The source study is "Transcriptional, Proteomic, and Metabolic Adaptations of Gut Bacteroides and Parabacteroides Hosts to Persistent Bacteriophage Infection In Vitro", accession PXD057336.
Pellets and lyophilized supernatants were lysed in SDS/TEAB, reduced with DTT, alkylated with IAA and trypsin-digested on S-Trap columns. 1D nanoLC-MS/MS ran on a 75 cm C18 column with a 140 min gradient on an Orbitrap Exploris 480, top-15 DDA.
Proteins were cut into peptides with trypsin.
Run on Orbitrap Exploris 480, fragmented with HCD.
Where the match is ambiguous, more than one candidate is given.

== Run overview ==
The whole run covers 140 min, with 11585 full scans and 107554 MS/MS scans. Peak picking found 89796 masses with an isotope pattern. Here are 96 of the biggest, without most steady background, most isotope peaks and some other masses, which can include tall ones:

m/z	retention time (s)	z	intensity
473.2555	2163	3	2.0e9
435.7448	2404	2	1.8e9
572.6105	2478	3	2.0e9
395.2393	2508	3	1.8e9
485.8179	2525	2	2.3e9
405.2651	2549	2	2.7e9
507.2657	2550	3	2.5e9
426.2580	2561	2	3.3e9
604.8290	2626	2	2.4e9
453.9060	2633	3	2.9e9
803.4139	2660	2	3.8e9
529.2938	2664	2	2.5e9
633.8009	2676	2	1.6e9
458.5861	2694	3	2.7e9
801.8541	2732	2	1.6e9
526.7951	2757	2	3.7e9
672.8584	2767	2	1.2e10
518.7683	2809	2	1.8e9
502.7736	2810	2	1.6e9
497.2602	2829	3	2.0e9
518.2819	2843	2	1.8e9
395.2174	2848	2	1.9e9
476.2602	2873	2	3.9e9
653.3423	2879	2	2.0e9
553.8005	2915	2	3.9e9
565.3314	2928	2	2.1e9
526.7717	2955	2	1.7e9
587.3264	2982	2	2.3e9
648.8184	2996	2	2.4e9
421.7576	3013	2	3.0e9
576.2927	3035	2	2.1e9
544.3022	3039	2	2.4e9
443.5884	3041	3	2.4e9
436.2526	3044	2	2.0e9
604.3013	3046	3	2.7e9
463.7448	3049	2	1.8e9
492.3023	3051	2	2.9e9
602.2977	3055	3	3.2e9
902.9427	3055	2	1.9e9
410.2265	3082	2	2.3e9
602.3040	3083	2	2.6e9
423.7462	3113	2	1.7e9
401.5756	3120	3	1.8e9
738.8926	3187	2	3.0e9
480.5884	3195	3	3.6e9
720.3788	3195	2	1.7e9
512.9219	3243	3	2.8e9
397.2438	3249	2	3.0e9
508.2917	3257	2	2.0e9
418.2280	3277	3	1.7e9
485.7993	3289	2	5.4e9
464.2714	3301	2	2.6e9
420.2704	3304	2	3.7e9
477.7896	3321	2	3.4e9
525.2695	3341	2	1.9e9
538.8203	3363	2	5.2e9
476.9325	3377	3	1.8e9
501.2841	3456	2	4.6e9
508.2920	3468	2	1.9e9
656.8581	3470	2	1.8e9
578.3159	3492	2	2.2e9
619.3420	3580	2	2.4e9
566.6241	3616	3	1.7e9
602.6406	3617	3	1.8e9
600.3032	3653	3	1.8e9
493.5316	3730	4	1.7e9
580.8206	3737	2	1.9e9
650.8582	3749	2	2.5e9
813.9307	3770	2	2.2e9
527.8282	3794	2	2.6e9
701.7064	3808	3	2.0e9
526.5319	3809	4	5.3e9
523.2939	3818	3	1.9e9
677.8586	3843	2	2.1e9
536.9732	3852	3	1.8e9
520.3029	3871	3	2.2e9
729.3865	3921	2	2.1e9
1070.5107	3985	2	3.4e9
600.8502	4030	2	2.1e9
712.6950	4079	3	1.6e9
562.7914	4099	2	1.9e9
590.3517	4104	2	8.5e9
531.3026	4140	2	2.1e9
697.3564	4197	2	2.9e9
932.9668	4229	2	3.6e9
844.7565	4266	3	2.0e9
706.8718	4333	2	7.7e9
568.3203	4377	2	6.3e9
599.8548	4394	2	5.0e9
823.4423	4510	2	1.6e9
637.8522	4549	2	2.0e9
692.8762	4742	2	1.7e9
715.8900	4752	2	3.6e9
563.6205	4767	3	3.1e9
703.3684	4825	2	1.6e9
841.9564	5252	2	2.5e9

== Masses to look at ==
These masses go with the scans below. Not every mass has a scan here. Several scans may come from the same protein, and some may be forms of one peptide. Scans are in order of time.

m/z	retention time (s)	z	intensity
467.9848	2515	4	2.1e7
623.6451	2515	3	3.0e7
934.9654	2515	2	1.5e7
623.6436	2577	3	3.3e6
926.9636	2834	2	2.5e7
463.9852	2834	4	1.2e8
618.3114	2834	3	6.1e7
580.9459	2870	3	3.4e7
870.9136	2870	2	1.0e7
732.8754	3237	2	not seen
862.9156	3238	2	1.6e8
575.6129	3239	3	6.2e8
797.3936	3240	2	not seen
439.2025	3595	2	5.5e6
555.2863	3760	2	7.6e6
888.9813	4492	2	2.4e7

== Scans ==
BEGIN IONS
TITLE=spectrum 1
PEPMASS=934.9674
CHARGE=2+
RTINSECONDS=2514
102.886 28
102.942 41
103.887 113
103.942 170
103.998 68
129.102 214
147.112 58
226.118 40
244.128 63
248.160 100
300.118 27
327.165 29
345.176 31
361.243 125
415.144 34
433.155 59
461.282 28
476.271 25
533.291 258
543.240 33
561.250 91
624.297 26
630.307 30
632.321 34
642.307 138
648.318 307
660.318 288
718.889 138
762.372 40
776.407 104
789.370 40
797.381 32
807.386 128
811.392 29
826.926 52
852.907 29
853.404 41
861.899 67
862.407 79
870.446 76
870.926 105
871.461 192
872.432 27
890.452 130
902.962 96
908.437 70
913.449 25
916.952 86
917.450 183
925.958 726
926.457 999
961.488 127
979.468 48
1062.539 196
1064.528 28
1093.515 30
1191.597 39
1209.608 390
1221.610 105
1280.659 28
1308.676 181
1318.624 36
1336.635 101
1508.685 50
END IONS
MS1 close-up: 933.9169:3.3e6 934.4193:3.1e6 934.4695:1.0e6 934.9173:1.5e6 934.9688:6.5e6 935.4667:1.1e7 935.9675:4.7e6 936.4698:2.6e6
ID: ESTDKVFTANKNGDLTK isolated at M+1 0.90
From: Transcription termination factor Rho (rho, A0AAQ0RRM6, Bacteroides intestinalis)
Peak identities: 129.102 [y1-H2O+] | 147.112 [y1+] | 248.160 [y2+] | 300.118 [b3-H2O+] | 327.165 [internal TDK-H2O] | 345.176 [internal TDK] | 361.243 [y3+] | 415.144 [b4-H2O+] | 433.155 [b4+] | 476.271 [y4+] | 533.291 [y5+] | 543.240 [b5-H2O+] | 561.250 [b5+] | 630.307 [y6-NH3+] | 632.321 [a6+] | 642.307 [b6-H2O+] | 660.318 [b6+] | 789.370 [b7-H2O+] | 807.386 [b7+] | 852.907 [b16-NH3++] | 853.404 [b16-NH3++ isotope] | 871.461 [y8-H2O+] | 908.437 [b8+] | 925.958 [parent-NH3++] | 926.457 [parent-NH3++ isotope] | 979.468 [b9+] | 1093.515 [b10+] | 1191.597 [y11-NH3+] | 1221.610 [b11+] | 1318.624 [b12-NH3+]

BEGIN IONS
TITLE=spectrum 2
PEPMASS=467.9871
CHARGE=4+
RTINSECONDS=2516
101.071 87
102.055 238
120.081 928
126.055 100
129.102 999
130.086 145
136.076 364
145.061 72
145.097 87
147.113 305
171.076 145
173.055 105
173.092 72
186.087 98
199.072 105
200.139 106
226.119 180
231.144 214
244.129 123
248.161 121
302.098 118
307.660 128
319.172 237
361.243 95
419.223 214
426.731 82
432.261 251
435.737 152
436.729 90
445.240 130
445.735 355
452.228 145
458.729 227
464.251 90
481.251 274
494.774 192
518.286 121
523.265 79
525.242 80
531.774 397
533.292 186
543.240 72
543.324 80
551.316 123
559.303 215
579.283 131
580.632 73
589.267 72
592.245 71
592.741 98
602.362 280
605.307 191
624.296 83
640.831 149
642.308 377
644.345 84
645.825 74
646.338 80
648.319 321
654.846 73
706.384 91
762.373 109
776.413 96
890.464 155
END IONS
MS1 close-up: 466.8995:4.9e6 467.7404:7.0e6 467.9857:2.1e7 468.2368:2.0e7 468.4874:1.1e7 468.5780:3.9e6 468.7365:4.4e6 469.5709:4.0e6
ID: M(+15.99)EVNVYNIKGEDTGRK 0.90
From: Large ribosomal subunit protein uL4 (rplD, Q8A477, Bacteroides thetaiotaomicron)
Peak identities: 102.055 [imm. E] | 129.102 [y1-H2O+] | 130.086 [y1-NH3+] | 136.076 [imm. Y] | 147.113 [y1+] | 231.144 [y4++] | 436.729 [y8-H2O++] | 445.735 [y8++] | 559.303 [y10++] | 589.267 [b5+] | 640.831 [y11++] | 762.373 [y7+] | 890.464 [y8+]

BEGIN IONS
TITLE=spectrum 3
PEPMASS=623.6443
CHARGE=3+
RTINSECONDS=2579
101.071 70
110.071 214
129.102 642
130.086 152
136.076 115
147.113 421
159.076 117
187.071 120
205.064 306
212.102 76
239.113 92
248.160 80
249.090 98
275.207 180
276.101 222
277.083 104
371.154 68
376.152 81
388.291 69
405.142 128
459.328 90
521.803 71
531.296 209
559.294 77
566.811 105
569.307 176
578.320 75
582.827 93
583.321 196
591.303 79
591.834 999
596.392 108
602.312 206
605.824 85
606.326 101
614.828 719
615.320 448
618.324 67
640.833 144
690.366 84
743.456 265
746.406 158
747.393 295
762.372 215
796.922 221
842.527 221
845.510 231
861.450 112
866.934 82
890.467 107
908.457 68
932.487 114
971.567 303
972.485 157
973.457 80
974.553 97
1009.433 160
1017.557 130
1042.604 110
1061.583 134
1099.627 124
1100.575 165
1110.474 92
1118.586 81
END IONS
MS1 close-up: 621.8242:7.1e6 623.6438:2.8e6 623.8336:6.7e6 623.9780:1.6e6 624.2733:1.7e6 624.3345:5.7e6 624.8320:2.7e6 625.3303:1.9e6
Same neutral mass as scan 2, at another charge. The peaks in common include that scan's y1+, y7+, y8+, y10++ and y11++.
ID: M(+15.99)EVNVYNIKGEDTGRK 0.99
From: Large ribosomal subunit protein uL4 (rplD, Q8A477, Bacteroides thetaiotaomicron)
Peak identities: 129.102 [y1-H2O+] | 130.086 [y1-NH3+] | 136.076 [imm. Y] | 147.113 [y1+] | 249.090 [a2+] | 277.083 [b2+] | 376.152 [b3+] | 559.294 [y10++] | 602.312 [parent-CH4SO+++] | 640.833 [y11++] | 690.366 [y12++] | 747.393 [y13++] | 762.372 [y7+] | 796.922 [y14++] | 861.450 [y15++] | 890.467 [y8+] | 1100.575 [y10-NH3+]
Probable co-eluting peptide: M(+15.99)GAEVFHALKK (2+, m/z 623.83): 205.064 [b2+] | 275.207 [y2+] | 276.101 [b3+] | 388.291 [y3+] | 405.142 [b4+] | 459.328 [y4+] | 743.456 [y6+] | 842.527 [y7+] | 971.567 [y8+] | 1042.604 [y9+] | 1099.627 [y10+]

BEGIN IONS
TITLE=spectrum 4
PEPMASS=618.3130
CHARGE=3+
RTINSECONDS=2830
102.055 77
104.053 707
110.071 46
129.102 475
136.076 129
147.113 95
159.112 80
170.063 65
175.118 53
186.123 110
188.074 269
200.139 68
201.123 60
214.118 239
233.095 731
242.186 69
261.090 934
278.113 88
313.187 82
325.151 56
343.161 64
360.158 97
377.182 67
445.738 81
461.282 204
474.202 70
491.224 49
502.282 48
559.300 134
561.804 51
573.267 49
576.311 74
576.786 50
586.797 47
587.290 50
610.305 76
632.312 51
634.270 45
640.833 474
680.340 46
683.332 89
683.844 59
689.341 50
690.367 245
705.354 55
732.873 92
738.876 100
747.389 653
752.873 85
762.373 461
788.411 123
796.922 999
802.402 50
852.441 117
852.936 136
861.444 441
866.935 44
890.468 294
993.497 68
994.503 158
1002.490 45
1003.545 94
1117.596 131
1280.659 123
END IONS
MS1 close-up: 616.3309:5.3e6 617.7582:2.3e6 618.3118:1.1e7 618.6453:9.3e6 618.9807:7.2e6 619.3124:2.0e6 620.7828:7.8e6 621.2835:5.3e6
Against scan 3, the neutral mass is about 15.99 Da lighter. The peaks in common include scan 3's y7+, y8+, y10++, y11++, y12++, y13++, y14++ and y15++. Shifted by that mass: scan 3's b2+ to 261.090, b3+ to 360.158.
ID: MEVNVYNIKGEDTGRK 0.99
From: Large ribosomal subunit protein uL4 (rplD, Q8A477, Bacteroides thetaiotaomicron)
Peak identities: 102.055 [imm. E] | 104.053 [imm. M] | 129.102 [y1-H2O+] | 136.076 [imm. Y] | 147.113 [y1+] | 186.123 [internal KG] | 214.118 [internal VN] | 233.095 [a2+] | 242.186 [internal IK] | 261.090 [b2+] | 278.113 [internal YN] | 313.187 [internal VNV] | 325.151 [internal EVN-H2O] | 343.161 [internal EVN] | 360.158 [b3+] | 377.182 [internal NVY] | 445.738 [y8++] | 461.282 [y4+] | 474.202 [b4+] | 491.224 [internal NVYN] | 502.282 [y9++] | 559.300 [y10++] | 573.267 [b5+] | 576.311 [y5+] | 640.833 [y11++] | 690.367 [y12++] | 705.354 [y6+] | 738.876 [y13-NH3++] | 747.389 [y13++] | 762.373 [y7+] | 788.411 [y14-NH3++] | 796.922 [y14++] | 852.441 [y15-H2O++] | 852.936 [y15-NH3++] | 861.444 [y15++] | 890.468 [y8+] | 1003.545 [y9+] | 1117.596 [y10+] | 1280.659 [y11+]

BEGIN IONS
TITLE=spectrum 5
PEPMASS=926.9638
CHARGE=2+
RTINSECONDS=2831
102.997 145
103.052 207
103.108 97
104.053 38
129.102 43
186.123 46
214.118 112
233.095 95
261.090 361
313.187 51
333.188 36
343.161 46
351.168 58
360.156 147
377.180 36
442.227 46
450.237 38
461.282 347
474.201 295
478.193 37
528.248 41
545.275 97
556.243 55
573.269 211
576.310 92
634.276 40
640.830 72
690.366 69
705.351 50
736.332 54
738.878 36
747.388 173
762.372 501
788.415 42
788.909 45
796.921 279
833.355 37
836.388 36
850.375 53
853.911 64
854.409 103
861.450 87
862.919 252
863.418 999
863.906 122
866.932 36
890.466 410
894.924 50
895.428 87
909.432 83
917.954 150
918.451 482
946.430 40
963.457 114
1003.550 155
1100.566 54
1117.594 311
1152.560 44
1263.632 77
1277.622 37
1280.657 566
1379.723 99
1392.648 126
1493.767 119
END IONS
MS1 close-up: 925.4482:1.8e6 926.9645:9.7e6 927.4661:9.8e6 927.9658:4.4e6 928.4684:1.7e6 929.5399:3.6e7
Same neutral mass as scan 4, at another charge and at about the same time. Shared peaks include that scan's y9+, y10+, y11+, y11++, y12++, y13++, y14++ and y15++.
ID: MEVNVYNIKGEDTGRK 0.99
From: Large ribosomal subunit protein uL4 (rplD, Q8A477, Bacteroides thetaiotaomicron)
Peak identities: 104.053 [imm. M] | 129.102 [y1-H2O+] | 186.123 [internal KG] | 214.118 [internal VN] | 233.095 [a2+] | 261.090 [b2+] | 313.187 [internal VNV] | 343.161 [internal EVN] | 360.156 [b3+] | 377.180 [internal NVY] | 442.227 [internal EVNV] | 461.282 [y4+] | 474.201 [b4+] | 545.275 [a5+] | 556.243 [b5-NH3+] | 573.269 [b5+] | 576.310 [y5+] | 640.830 [y11++] | 690.366 [y12++] | 705.351 [y6+] | 736.332 [b6+] | 738.878 [y13-NH3++] | 747.388 [y13++] | 762.372 [y7+] | 788.415 [y14-NH3++] | 796.921 [y14++] | 833.355 [b7-NH3+] | 850.375 [b7+] | 853.911 [b15++] | 854.409 [b15++ isotope] | 861.450 [y15++] | 890.466 [y8+] | 917.954 [parent-H2O++] | 918.451 [parent-NH3++] | 946.430 [b8-NH3+] | 963.457 [b8+] | 1003.550 [y9+] | 1100.566 [y10-NH3+] | 1117.594 [y10+] | 1263.632 [y11-NH3+] | 1277.622 [b11+] | 1280.657 [y11+] | 1379.723 [y12+] | 1392.648 [b12+] | 1493.767 [y13+]

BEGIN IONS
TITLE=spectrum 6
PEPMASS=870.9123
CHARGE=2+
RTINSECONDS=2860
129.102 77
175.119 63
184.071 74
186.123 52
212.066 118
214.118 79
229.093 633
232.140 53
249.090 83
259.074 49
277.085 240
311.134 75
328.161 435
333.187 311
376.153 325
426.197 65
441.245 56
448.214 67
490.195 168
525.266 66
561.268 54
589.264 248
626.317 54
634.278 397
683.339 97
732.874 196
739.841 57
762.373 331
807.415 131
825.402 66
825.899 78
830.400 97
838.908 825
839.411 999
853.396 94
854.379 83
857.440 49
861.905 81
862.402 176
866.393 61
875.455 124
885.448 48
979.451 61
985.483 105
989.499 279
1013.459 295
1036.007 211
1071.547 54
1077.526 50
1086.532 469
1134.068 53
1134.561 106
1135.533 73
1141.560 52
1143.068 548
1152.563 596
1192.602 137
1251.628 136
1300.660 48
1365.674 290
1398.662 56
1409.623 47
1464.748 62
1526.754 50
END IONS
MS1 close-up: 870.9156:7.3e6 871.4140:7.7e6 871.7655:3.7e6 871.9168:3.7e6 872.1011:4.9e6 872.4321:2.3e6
Relative to scan 3, the neutral mass is about 128.10 Da lighter. Shared peaks include scan 3's b2+ and b3+. Moved by the same mass, divided by the ion's charge: scan 3's y7+ to 634.278 (y6+ here), y8+ to 762.373 (y7+ here), y12++ to 626.317 (y11++ here), y13++ to 683.339 (y12++ here), y14++ to 732.874 (y13++ here).
ID: M(+15.99)EVNVYNIKGEDTGR 0.99
From: Large ribosomal subunit protein uL4 (rplD, Q8A477, Bacteroides thetaiotaomicron)
Peak identities: 175.119 [y1+] | 186.123 [internal KG] | 214.118 [internal VN] | 232.140 [y2+] | 249.090 [a2+] | 259.074 [b2-H2O+] | 277.085 [b2+] | 333.187 [y3+] | 376.153 [b3+] | 426.197 [b4-CH4SO+] | 448.214 [y4+] | 490.195 [b4+] | 525.266 [b5-CH4SO+] | 561.268 [a5+] | 589.264 [b5+] | 626.317 [y11++] | 634.278 [y6+] | 683.339 [y12++] | 732.874 [y13++] | 762.373 [y7+] | 838.908 [parent-CH4SO++] | 839.411 [parent-CH4SO++ isotope] | 857.440 [y8-H2O+] | 861.905 [parent-H2O++] | 862.402 [parent-NH3++] | 875.455 [y8+] | 979.451 [b8+] | 989.499 [y9+] | 1134.561 [y10-H2O+] | 1135.533 [y10-NH3+] | 1152.563 [y10+] | 1251.628 [y11+] | 1365.674 [y12+] | 1464.748 [y13+]

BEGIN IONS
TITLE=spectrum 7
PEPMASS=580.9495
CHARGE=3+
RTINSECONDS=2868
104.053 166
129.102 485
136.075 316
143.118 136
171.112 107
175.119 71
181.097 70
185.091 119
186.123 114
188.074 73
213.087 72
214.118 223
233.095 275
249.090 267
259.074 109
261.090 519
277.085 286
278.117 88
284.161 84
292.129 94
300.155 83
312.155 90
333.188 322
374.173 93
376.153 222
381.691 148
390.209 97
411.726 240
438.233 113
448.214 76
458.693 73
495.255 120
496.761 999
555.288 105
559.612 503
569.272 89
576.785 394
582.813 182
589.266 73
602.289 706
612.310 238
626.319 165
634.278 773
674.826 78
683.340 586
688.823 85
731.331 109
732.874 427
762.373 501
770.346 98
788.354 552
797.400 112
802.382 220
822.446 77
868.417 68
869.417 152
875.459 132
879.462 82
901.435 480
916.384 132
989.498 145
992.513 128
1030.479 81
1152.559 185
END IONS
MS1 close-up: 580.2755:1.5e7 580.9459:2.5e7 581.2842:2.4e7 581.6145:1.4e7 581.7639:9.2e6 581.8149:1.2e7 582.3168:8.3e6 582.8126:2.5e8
Same neutral mass as scan 6, in a different charge state and at about the same time. The peaks in common include scan 6's y6+, y7+, y8+, y9+, y10+, y11++, y12++ and y13++.
ID: M(+15.99)EVNVYNIKGEDTGR 0.90
From: Large ribosomal subunit protein uL4 (rplD, Q8A477, Bacteroides thetaiotaomicron)
Peak identities: 104.053 [imm. M] | 136.075 [imm. Y] | 175.119 [y1+] | 186.123 [internal KG] | 213.087 [b2-CH4SO+] | 214.118 [internal VN] | 249.090 [a2+] | 259.074 [b2-H2O+] | 277.085 [b2+] | 312.155 [b3-CH4SO+] | 333.188 [y3+] | 376.153 [b3+] | 381.691 [y7++] | 438.233 [y8++] | 448.214 [y4+] | 495.255 [y9++] | 559.612 [parent-CH4SO+++] | 576.785 [y10++] | 589.266 [b5+] | 626.319 [y11++] | 634.278 [y6+] | 674.826 [y12-NH3++] | 683.340 [y12++] | 732.874 [y13++] | 762.373 [y7+] | 797.400 [y14++] | 875.459 [y8+] | 989.498 [y9+] | 1152.559 [y10+]
Probable co-eluting peptide: MELGEPDASGR (2+, m/z 581.26): 261.090 [b2+] | 374.173 [b3+] | 390.209 [y4+] | 602.289 [y6+] | 731.331 [y7+] | 788.354 [y8+] | 901.435 [y9+] | 1030.479 [y10+]

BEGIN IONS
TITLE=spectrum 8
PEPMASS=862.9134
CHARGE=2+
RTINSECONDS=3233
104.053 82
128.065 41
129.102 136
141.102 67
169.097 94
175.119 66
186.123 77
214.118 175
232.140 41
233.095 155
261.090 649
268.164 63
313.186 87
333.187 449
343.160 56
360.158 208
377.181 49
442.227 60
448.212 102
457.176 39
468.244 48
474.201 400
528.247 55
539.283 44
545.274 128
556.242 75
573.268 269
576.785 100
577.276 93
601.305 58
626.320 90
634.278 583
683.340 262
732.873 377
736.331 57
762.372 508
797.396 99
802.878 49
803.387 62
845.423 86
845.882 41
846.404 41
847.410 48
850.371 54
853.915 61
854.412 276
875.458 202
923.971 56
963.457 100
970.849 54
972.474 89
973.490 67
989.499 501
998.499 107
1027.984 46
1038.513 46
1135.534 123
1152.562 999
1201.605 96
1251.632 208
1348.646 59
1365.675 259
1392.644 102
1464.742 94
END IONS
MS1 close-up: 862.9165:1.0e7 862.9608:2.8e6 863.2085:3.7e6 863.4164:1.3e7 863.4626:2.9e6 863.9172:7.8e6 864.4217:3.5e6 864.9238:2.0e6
Relative to scan 6, this peptide measures about 16.00 Da lighter. The peaks in common include that scan's y9+, y10+, y11+, y11++, y12+, y12++, y13+ and y13++. Shifted by that mass: that scan's b2+ to 261.090, b3+ to 360.158, b4+ to 474.201, b5+ to 573.268, b8+ to 963.457.
ID: MEVNVYNIKGEDTGR 0.99
From: Large ribosomal subunit protein uL4 (rplD, Q8A477, Bacteroides thetaiotaomicron)
Peak identities: 104.053 [imm. M] | 175.119 [y1+] | 186.123 [internal KG] | 214.118 [internal VN] | 232.140 [y2+] | 233.095 [a2+] | 261.090 [b2+] | 313.186 [internal VNV] | 333.187 [y3+] | 343.160 [internal EVN] | 360.158 [b3+] | 377.181 [internal NVY] | 442.227 [internal EVNV] | 448.212 [y4+] | 457.176 [b4-NH3+] | 474.201 [b4+] | 545.274 [a5+] | 556.242 [b5-NH3+] | 573.268 [b5+] | 576.785 [y10++] | 626.320 [y11++] | 634.278 [y6+] | 683.340 [y12++] | 732.873 [y13++] | 736.331 [b6+] | 762.372 [y7+] | 797.396 [y14++] | 850.371 [b7+] | 853.915 [parent-H2O++] | 875.458 [y8+] | 963.457 [b8+] | 972.474 [y9-NH3+] | 989.499 [y9+] | 1135.534 [y10-NH3+] | 1152.562 [y10+] | 1251.632 [y11+] | 1348.646 [y12-NH3+] | 1365.675 [y12+] | 1392.644 [b12+] | 1464.742 [y13+]

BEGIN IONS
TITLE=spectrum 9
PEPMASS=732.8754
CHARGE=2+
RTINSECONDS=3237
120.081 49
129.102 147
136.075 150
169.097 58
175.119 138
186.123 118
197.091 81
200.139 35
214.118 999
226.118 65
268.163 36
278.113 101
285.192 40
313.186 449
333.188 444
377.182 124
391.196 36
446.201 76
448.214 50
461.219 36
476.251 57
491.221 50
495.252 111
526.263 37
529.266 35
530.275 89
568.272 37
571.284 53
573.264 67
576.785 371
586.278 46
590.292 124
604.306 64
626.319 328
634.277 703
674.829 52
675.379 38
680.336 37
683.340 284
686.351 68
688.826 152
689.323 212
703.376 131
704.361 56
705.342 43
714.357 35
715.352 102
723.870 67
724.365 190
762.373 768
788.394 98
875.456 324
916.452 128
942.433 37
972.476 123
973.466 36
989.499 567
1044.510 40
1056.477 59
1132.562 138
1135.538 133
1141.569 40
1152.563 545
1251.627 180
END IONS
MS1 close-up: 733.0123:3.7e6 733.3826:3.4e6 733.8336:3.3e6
Relative to scan 8, the neutral mass is about 260.08 Da lighter. The peaks in common include that scan's y7+, y8+, y9+, y10+, y10++, y11+, y11++ and y12++. Shifted by that mass: scan 8's b4+ to 214.118 (b2+ here), b5+ to 313.186 (b3+ here), b6+ to 476.251 (b4+ here), b7+ to 590.292 (b5+ here), b8+ to 703.376 (b6+ here).
ID: VNVYNIKGEDTGR 0.99
From: Large ribosomal subunit protein uL4 (rplD, Q8A477, Bacteroides thetaiotaomicron)
Peak identities: 136.075 [imm. Y] | 175.119 [y1+] | 186.123 [a2+] | 197.091 [b2-NH3+] | 214.118 [b2+] | 278.113 [internal YN] | 285.192 [a3+] | 313.186 [b3+] | 333.188 [y3+] | 377.182 [internal NVY] | 391.196 [internal YNI] | 448.214 [y4+] | 476.251 [b4+] | 491.221 [internal NVYN] | 495.252 [y9++] | 568.272 [y10-NH3++] | 573.264 [b5-NH3+] | 576.785 [y10++] | 590.292 [b5+] | 626.319 [y11++] | 634.277 [y6+] | 674.829 [y12-NH3++] | 675.379 [a6+] | 683.340 [y12++] | 686.351 [b6-NH3+] | 703.376 [b6+] | 723.870 [parent-H2O++] | 724.365 [parent-NH3++] | 762.373 [y7+] | 875.456 [y8+] | 972.476 [y9-NH3+] | 989.499 [y9+] | 1132.562 [b10+] | 1135.538 [y10-NH3+] | 1152.563 [y10+] | 1251.627 [y11+]

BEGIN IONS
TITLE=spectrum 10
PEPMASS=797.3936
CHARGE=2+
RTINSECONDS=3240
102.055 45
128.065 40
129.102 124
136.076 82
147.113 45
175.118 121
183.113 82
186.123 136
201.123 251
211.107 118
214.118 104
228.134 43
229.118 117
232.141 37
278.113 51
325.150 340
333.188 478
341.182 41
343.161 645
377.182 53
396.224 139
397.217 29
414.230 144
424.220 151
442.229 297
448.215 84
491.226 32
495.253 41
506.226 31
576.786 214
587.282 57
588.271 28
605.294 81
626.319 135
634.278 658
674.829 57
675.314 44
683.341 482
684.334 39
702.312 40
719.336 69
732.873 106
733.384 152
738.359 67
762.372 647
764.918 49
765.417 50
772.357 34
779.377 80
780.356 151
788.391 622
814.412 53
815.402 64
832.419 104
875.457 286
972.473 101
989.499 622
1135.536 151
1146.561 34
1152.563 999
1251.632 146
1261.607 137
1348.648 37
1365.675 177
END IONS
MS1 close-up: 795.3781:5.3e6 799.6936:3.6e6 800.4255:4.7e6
Against scan 9, the neutral mass is about 129.04 Da heavier. Shared peaks include scan 9's y8+, y9+, y9++, y10+, y10++, y11+, y11++ and y12++. Shifted by that mass: scan 9's b2+ to 343.161 (b3+ here), b3+ to 442.229 (b4+ here), b4+ to 605.294 (b5+ here), b5+ to 719.336 (b6+ here), b6+ to 832.419 (b7+ here).
ID: EVNVYNIKGEDTGR 0.99
From: Large ribosomal subunit protein uL4 (rplD, Q8A477, Bacteroides thetaiotaomicron)
Peak identities: 102.055 [a1+] | 136.076 [imm. Y] | 175.118 [y1+] | 186.123 [internal KG] | 201.123 [a2+] | 211.107 [b2-H2O+] | 214.118 [internal VN] | 228.134 [internal NI] | 229.118 [b2+] | 232.141 [y2+] | 278.113 [internal YN] | 325.150 [b3-H2O+] | 333.188 [y3+] | 343.161 [b3+] | 377.182 [internal NVY] | 424.220 [b4-H2O+] | 442.229 [b4+] | 448.215 [y4+] | 491.226 [internal NVYN] | 495.253 [y9++] | 576.786 [y10++] | 587.282 [b5-H2O+] | 588.271 [b5-NH3+] | 605.294 [b5+] | 626.319 [y11++] | 634.278 [y6+] | 674.829 [y12-NH3++] | 683.341 [y12++] | 702.312 [b6-NH3+] | 719.336 [b6+] | 732.873 [y13++] | 762.372 [y7+] | 788.391 [parent-H2O++] | 814.412 [b7-H2O+] | 832.419 [b7+] | 875.457 [y8+] | 972.473 [y9-NH3+] | 989.499 [y9+] | 1135.536 [y10-NH3+] | 1152.563 [y10+] | 1251.632 [y11+] | 1261.607 [b11+] | 1348.648 [y12-NH3+] | 1365.675 [y12+]

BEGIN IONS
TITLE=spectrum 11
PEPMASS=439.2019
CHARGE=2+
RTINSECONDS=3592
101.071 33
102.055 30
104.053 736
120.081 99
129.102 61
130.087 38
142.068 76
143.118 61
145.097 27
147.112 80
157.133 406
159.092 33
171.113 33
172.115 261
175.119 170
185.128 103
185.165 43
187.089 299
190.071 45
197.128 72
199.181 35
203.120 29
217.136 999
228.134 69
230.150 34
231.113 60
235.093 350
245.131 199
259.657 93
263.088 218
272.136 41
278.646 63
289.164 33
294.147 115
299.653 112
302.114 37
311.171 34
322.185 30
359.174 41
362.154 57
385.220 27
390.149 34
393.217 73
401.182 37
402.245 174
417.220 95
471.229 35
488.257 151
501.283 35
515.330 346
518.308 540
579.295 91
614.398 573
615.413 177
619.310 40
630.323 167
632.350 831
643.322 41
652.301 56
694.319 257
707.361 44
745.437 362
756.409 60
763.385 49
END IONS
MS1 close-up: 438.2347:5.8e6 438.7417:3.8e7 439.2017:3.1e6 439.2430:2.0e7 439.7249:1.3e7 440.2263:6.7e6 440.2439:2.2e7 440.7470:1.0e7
ID: (-17.03)-QFMANQR 0.95
From: Large ribosomal subunit protein uL4 (rplD, Q8A477, Bacteroides thetaiotaomicron)
Peak identities: 101.071 [imm. Q] | 104.053 [imm. M] | 120.081 [imm. F] | 175.119 [y1+] | 231.113 [a2+] | 362.154 [a3+] | 390.149 [b3+] | 417.220 [y3+] | 471.229 [y4-NH3+] | 488.257 [y4+]

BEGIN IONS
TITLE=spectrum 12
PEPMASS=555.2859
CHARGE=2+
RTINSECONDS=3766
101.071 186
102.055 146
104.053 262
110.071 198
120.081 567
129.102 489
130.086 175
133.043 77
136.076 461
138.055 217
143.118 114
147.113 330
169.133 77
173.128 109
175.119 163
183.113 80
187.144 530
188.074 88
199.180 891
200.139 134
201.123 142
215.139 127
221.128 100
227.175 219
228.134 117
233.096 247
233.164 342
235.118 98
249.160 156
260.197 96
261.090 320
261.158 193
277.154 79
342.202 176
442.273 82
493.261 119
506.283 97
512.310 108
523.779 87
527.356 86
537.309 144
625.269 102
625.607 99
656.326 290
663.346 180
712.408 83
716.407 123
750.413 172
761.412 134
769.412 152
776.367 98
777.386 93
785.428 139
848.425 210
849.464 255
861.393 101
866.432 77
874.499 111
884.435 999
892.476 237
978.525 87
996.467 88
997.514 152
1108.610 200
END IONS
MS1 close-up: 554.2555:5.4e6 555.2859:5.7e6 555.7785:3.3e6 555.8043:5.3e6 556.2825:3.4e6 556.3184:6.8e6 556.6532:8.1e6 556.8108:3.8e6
Against scan 8, this peptide measures about 615.26 Da lighter. The peaks in common include that scan's b2+. Shifted by that mass: that scan's y7+ to 147.113 (y1+ here), y8+ to 260.197 (y2+ here), y12+ to 750.413 (y6+ here).
ID: MEVNVYNIK 0.99
From: Large ribosomal subunit protein uL4 (rplD, Q8A477, Bacteroides thetaiotaomicron)
Peak identities: 102.055 [imm. E] | 104.053 [imm. M] | 129.102 [y1-H2O+] | 130.086 [y1-NH3+] | 136.076 [imm. Y] | 147.113 [y1+] | 233.096 [a2+] | 260.197 [y2+] | 261.090 [b2+] | 750.413 [y6+] | 978.525 [y8+]

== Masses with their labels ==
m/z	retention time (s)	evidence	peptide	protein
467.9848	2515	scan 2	M(+15.99)EVNVYNIKGEDTGRK	rplD
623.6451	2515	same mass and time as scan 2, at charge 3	M(+15.99)EVNVYNIKGEDTGRK	rplD
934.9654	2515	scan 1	ESTDKVFTANKNGDLTK isolated at M+1	rho
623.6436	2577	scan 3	M(+15.99)EVNVYNIKGEDTGRK	rplD
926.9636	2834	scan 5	MEVNVYNIKGEDTGRK	rplD
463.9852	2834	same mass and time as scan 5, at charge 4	MEVNVYNIKGEDTGRK	rplD
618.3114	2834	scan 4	MEVNVYNIKGEDTGRK	rplD
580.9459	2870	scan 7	M(+15.99)EVNVYNIKGEDTGR	rplD
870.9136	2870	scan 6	M(+15.99)EVNVYNIKGEDTGR	rplD
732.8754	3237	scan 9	VNVYNIKGEDTGR	rplD
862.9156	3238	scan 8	MEVNVYNIKGEDTGR	rplD
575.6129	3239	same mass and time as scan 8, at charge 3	MEVNVYNIKGEDTGR	rplD
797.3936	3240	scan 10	EVNVYNIKGEDTGR	rplD
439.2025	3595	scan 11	(-17.03)-QFMANQR	rplD
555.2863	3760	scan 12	MEVNVYNIK	rplD
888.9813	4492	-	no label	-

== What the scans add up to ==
- Scans 2, 3, 4, 5, 6, 7, 8, 9, 10, 11 and 12: 6 peptides of Large ribosomal subunit protein uL4 (rplD, Q8A477, Bacteroides thetaiotaomicron). These scans cover residues 1-16 and 39-45 of its 208 residues.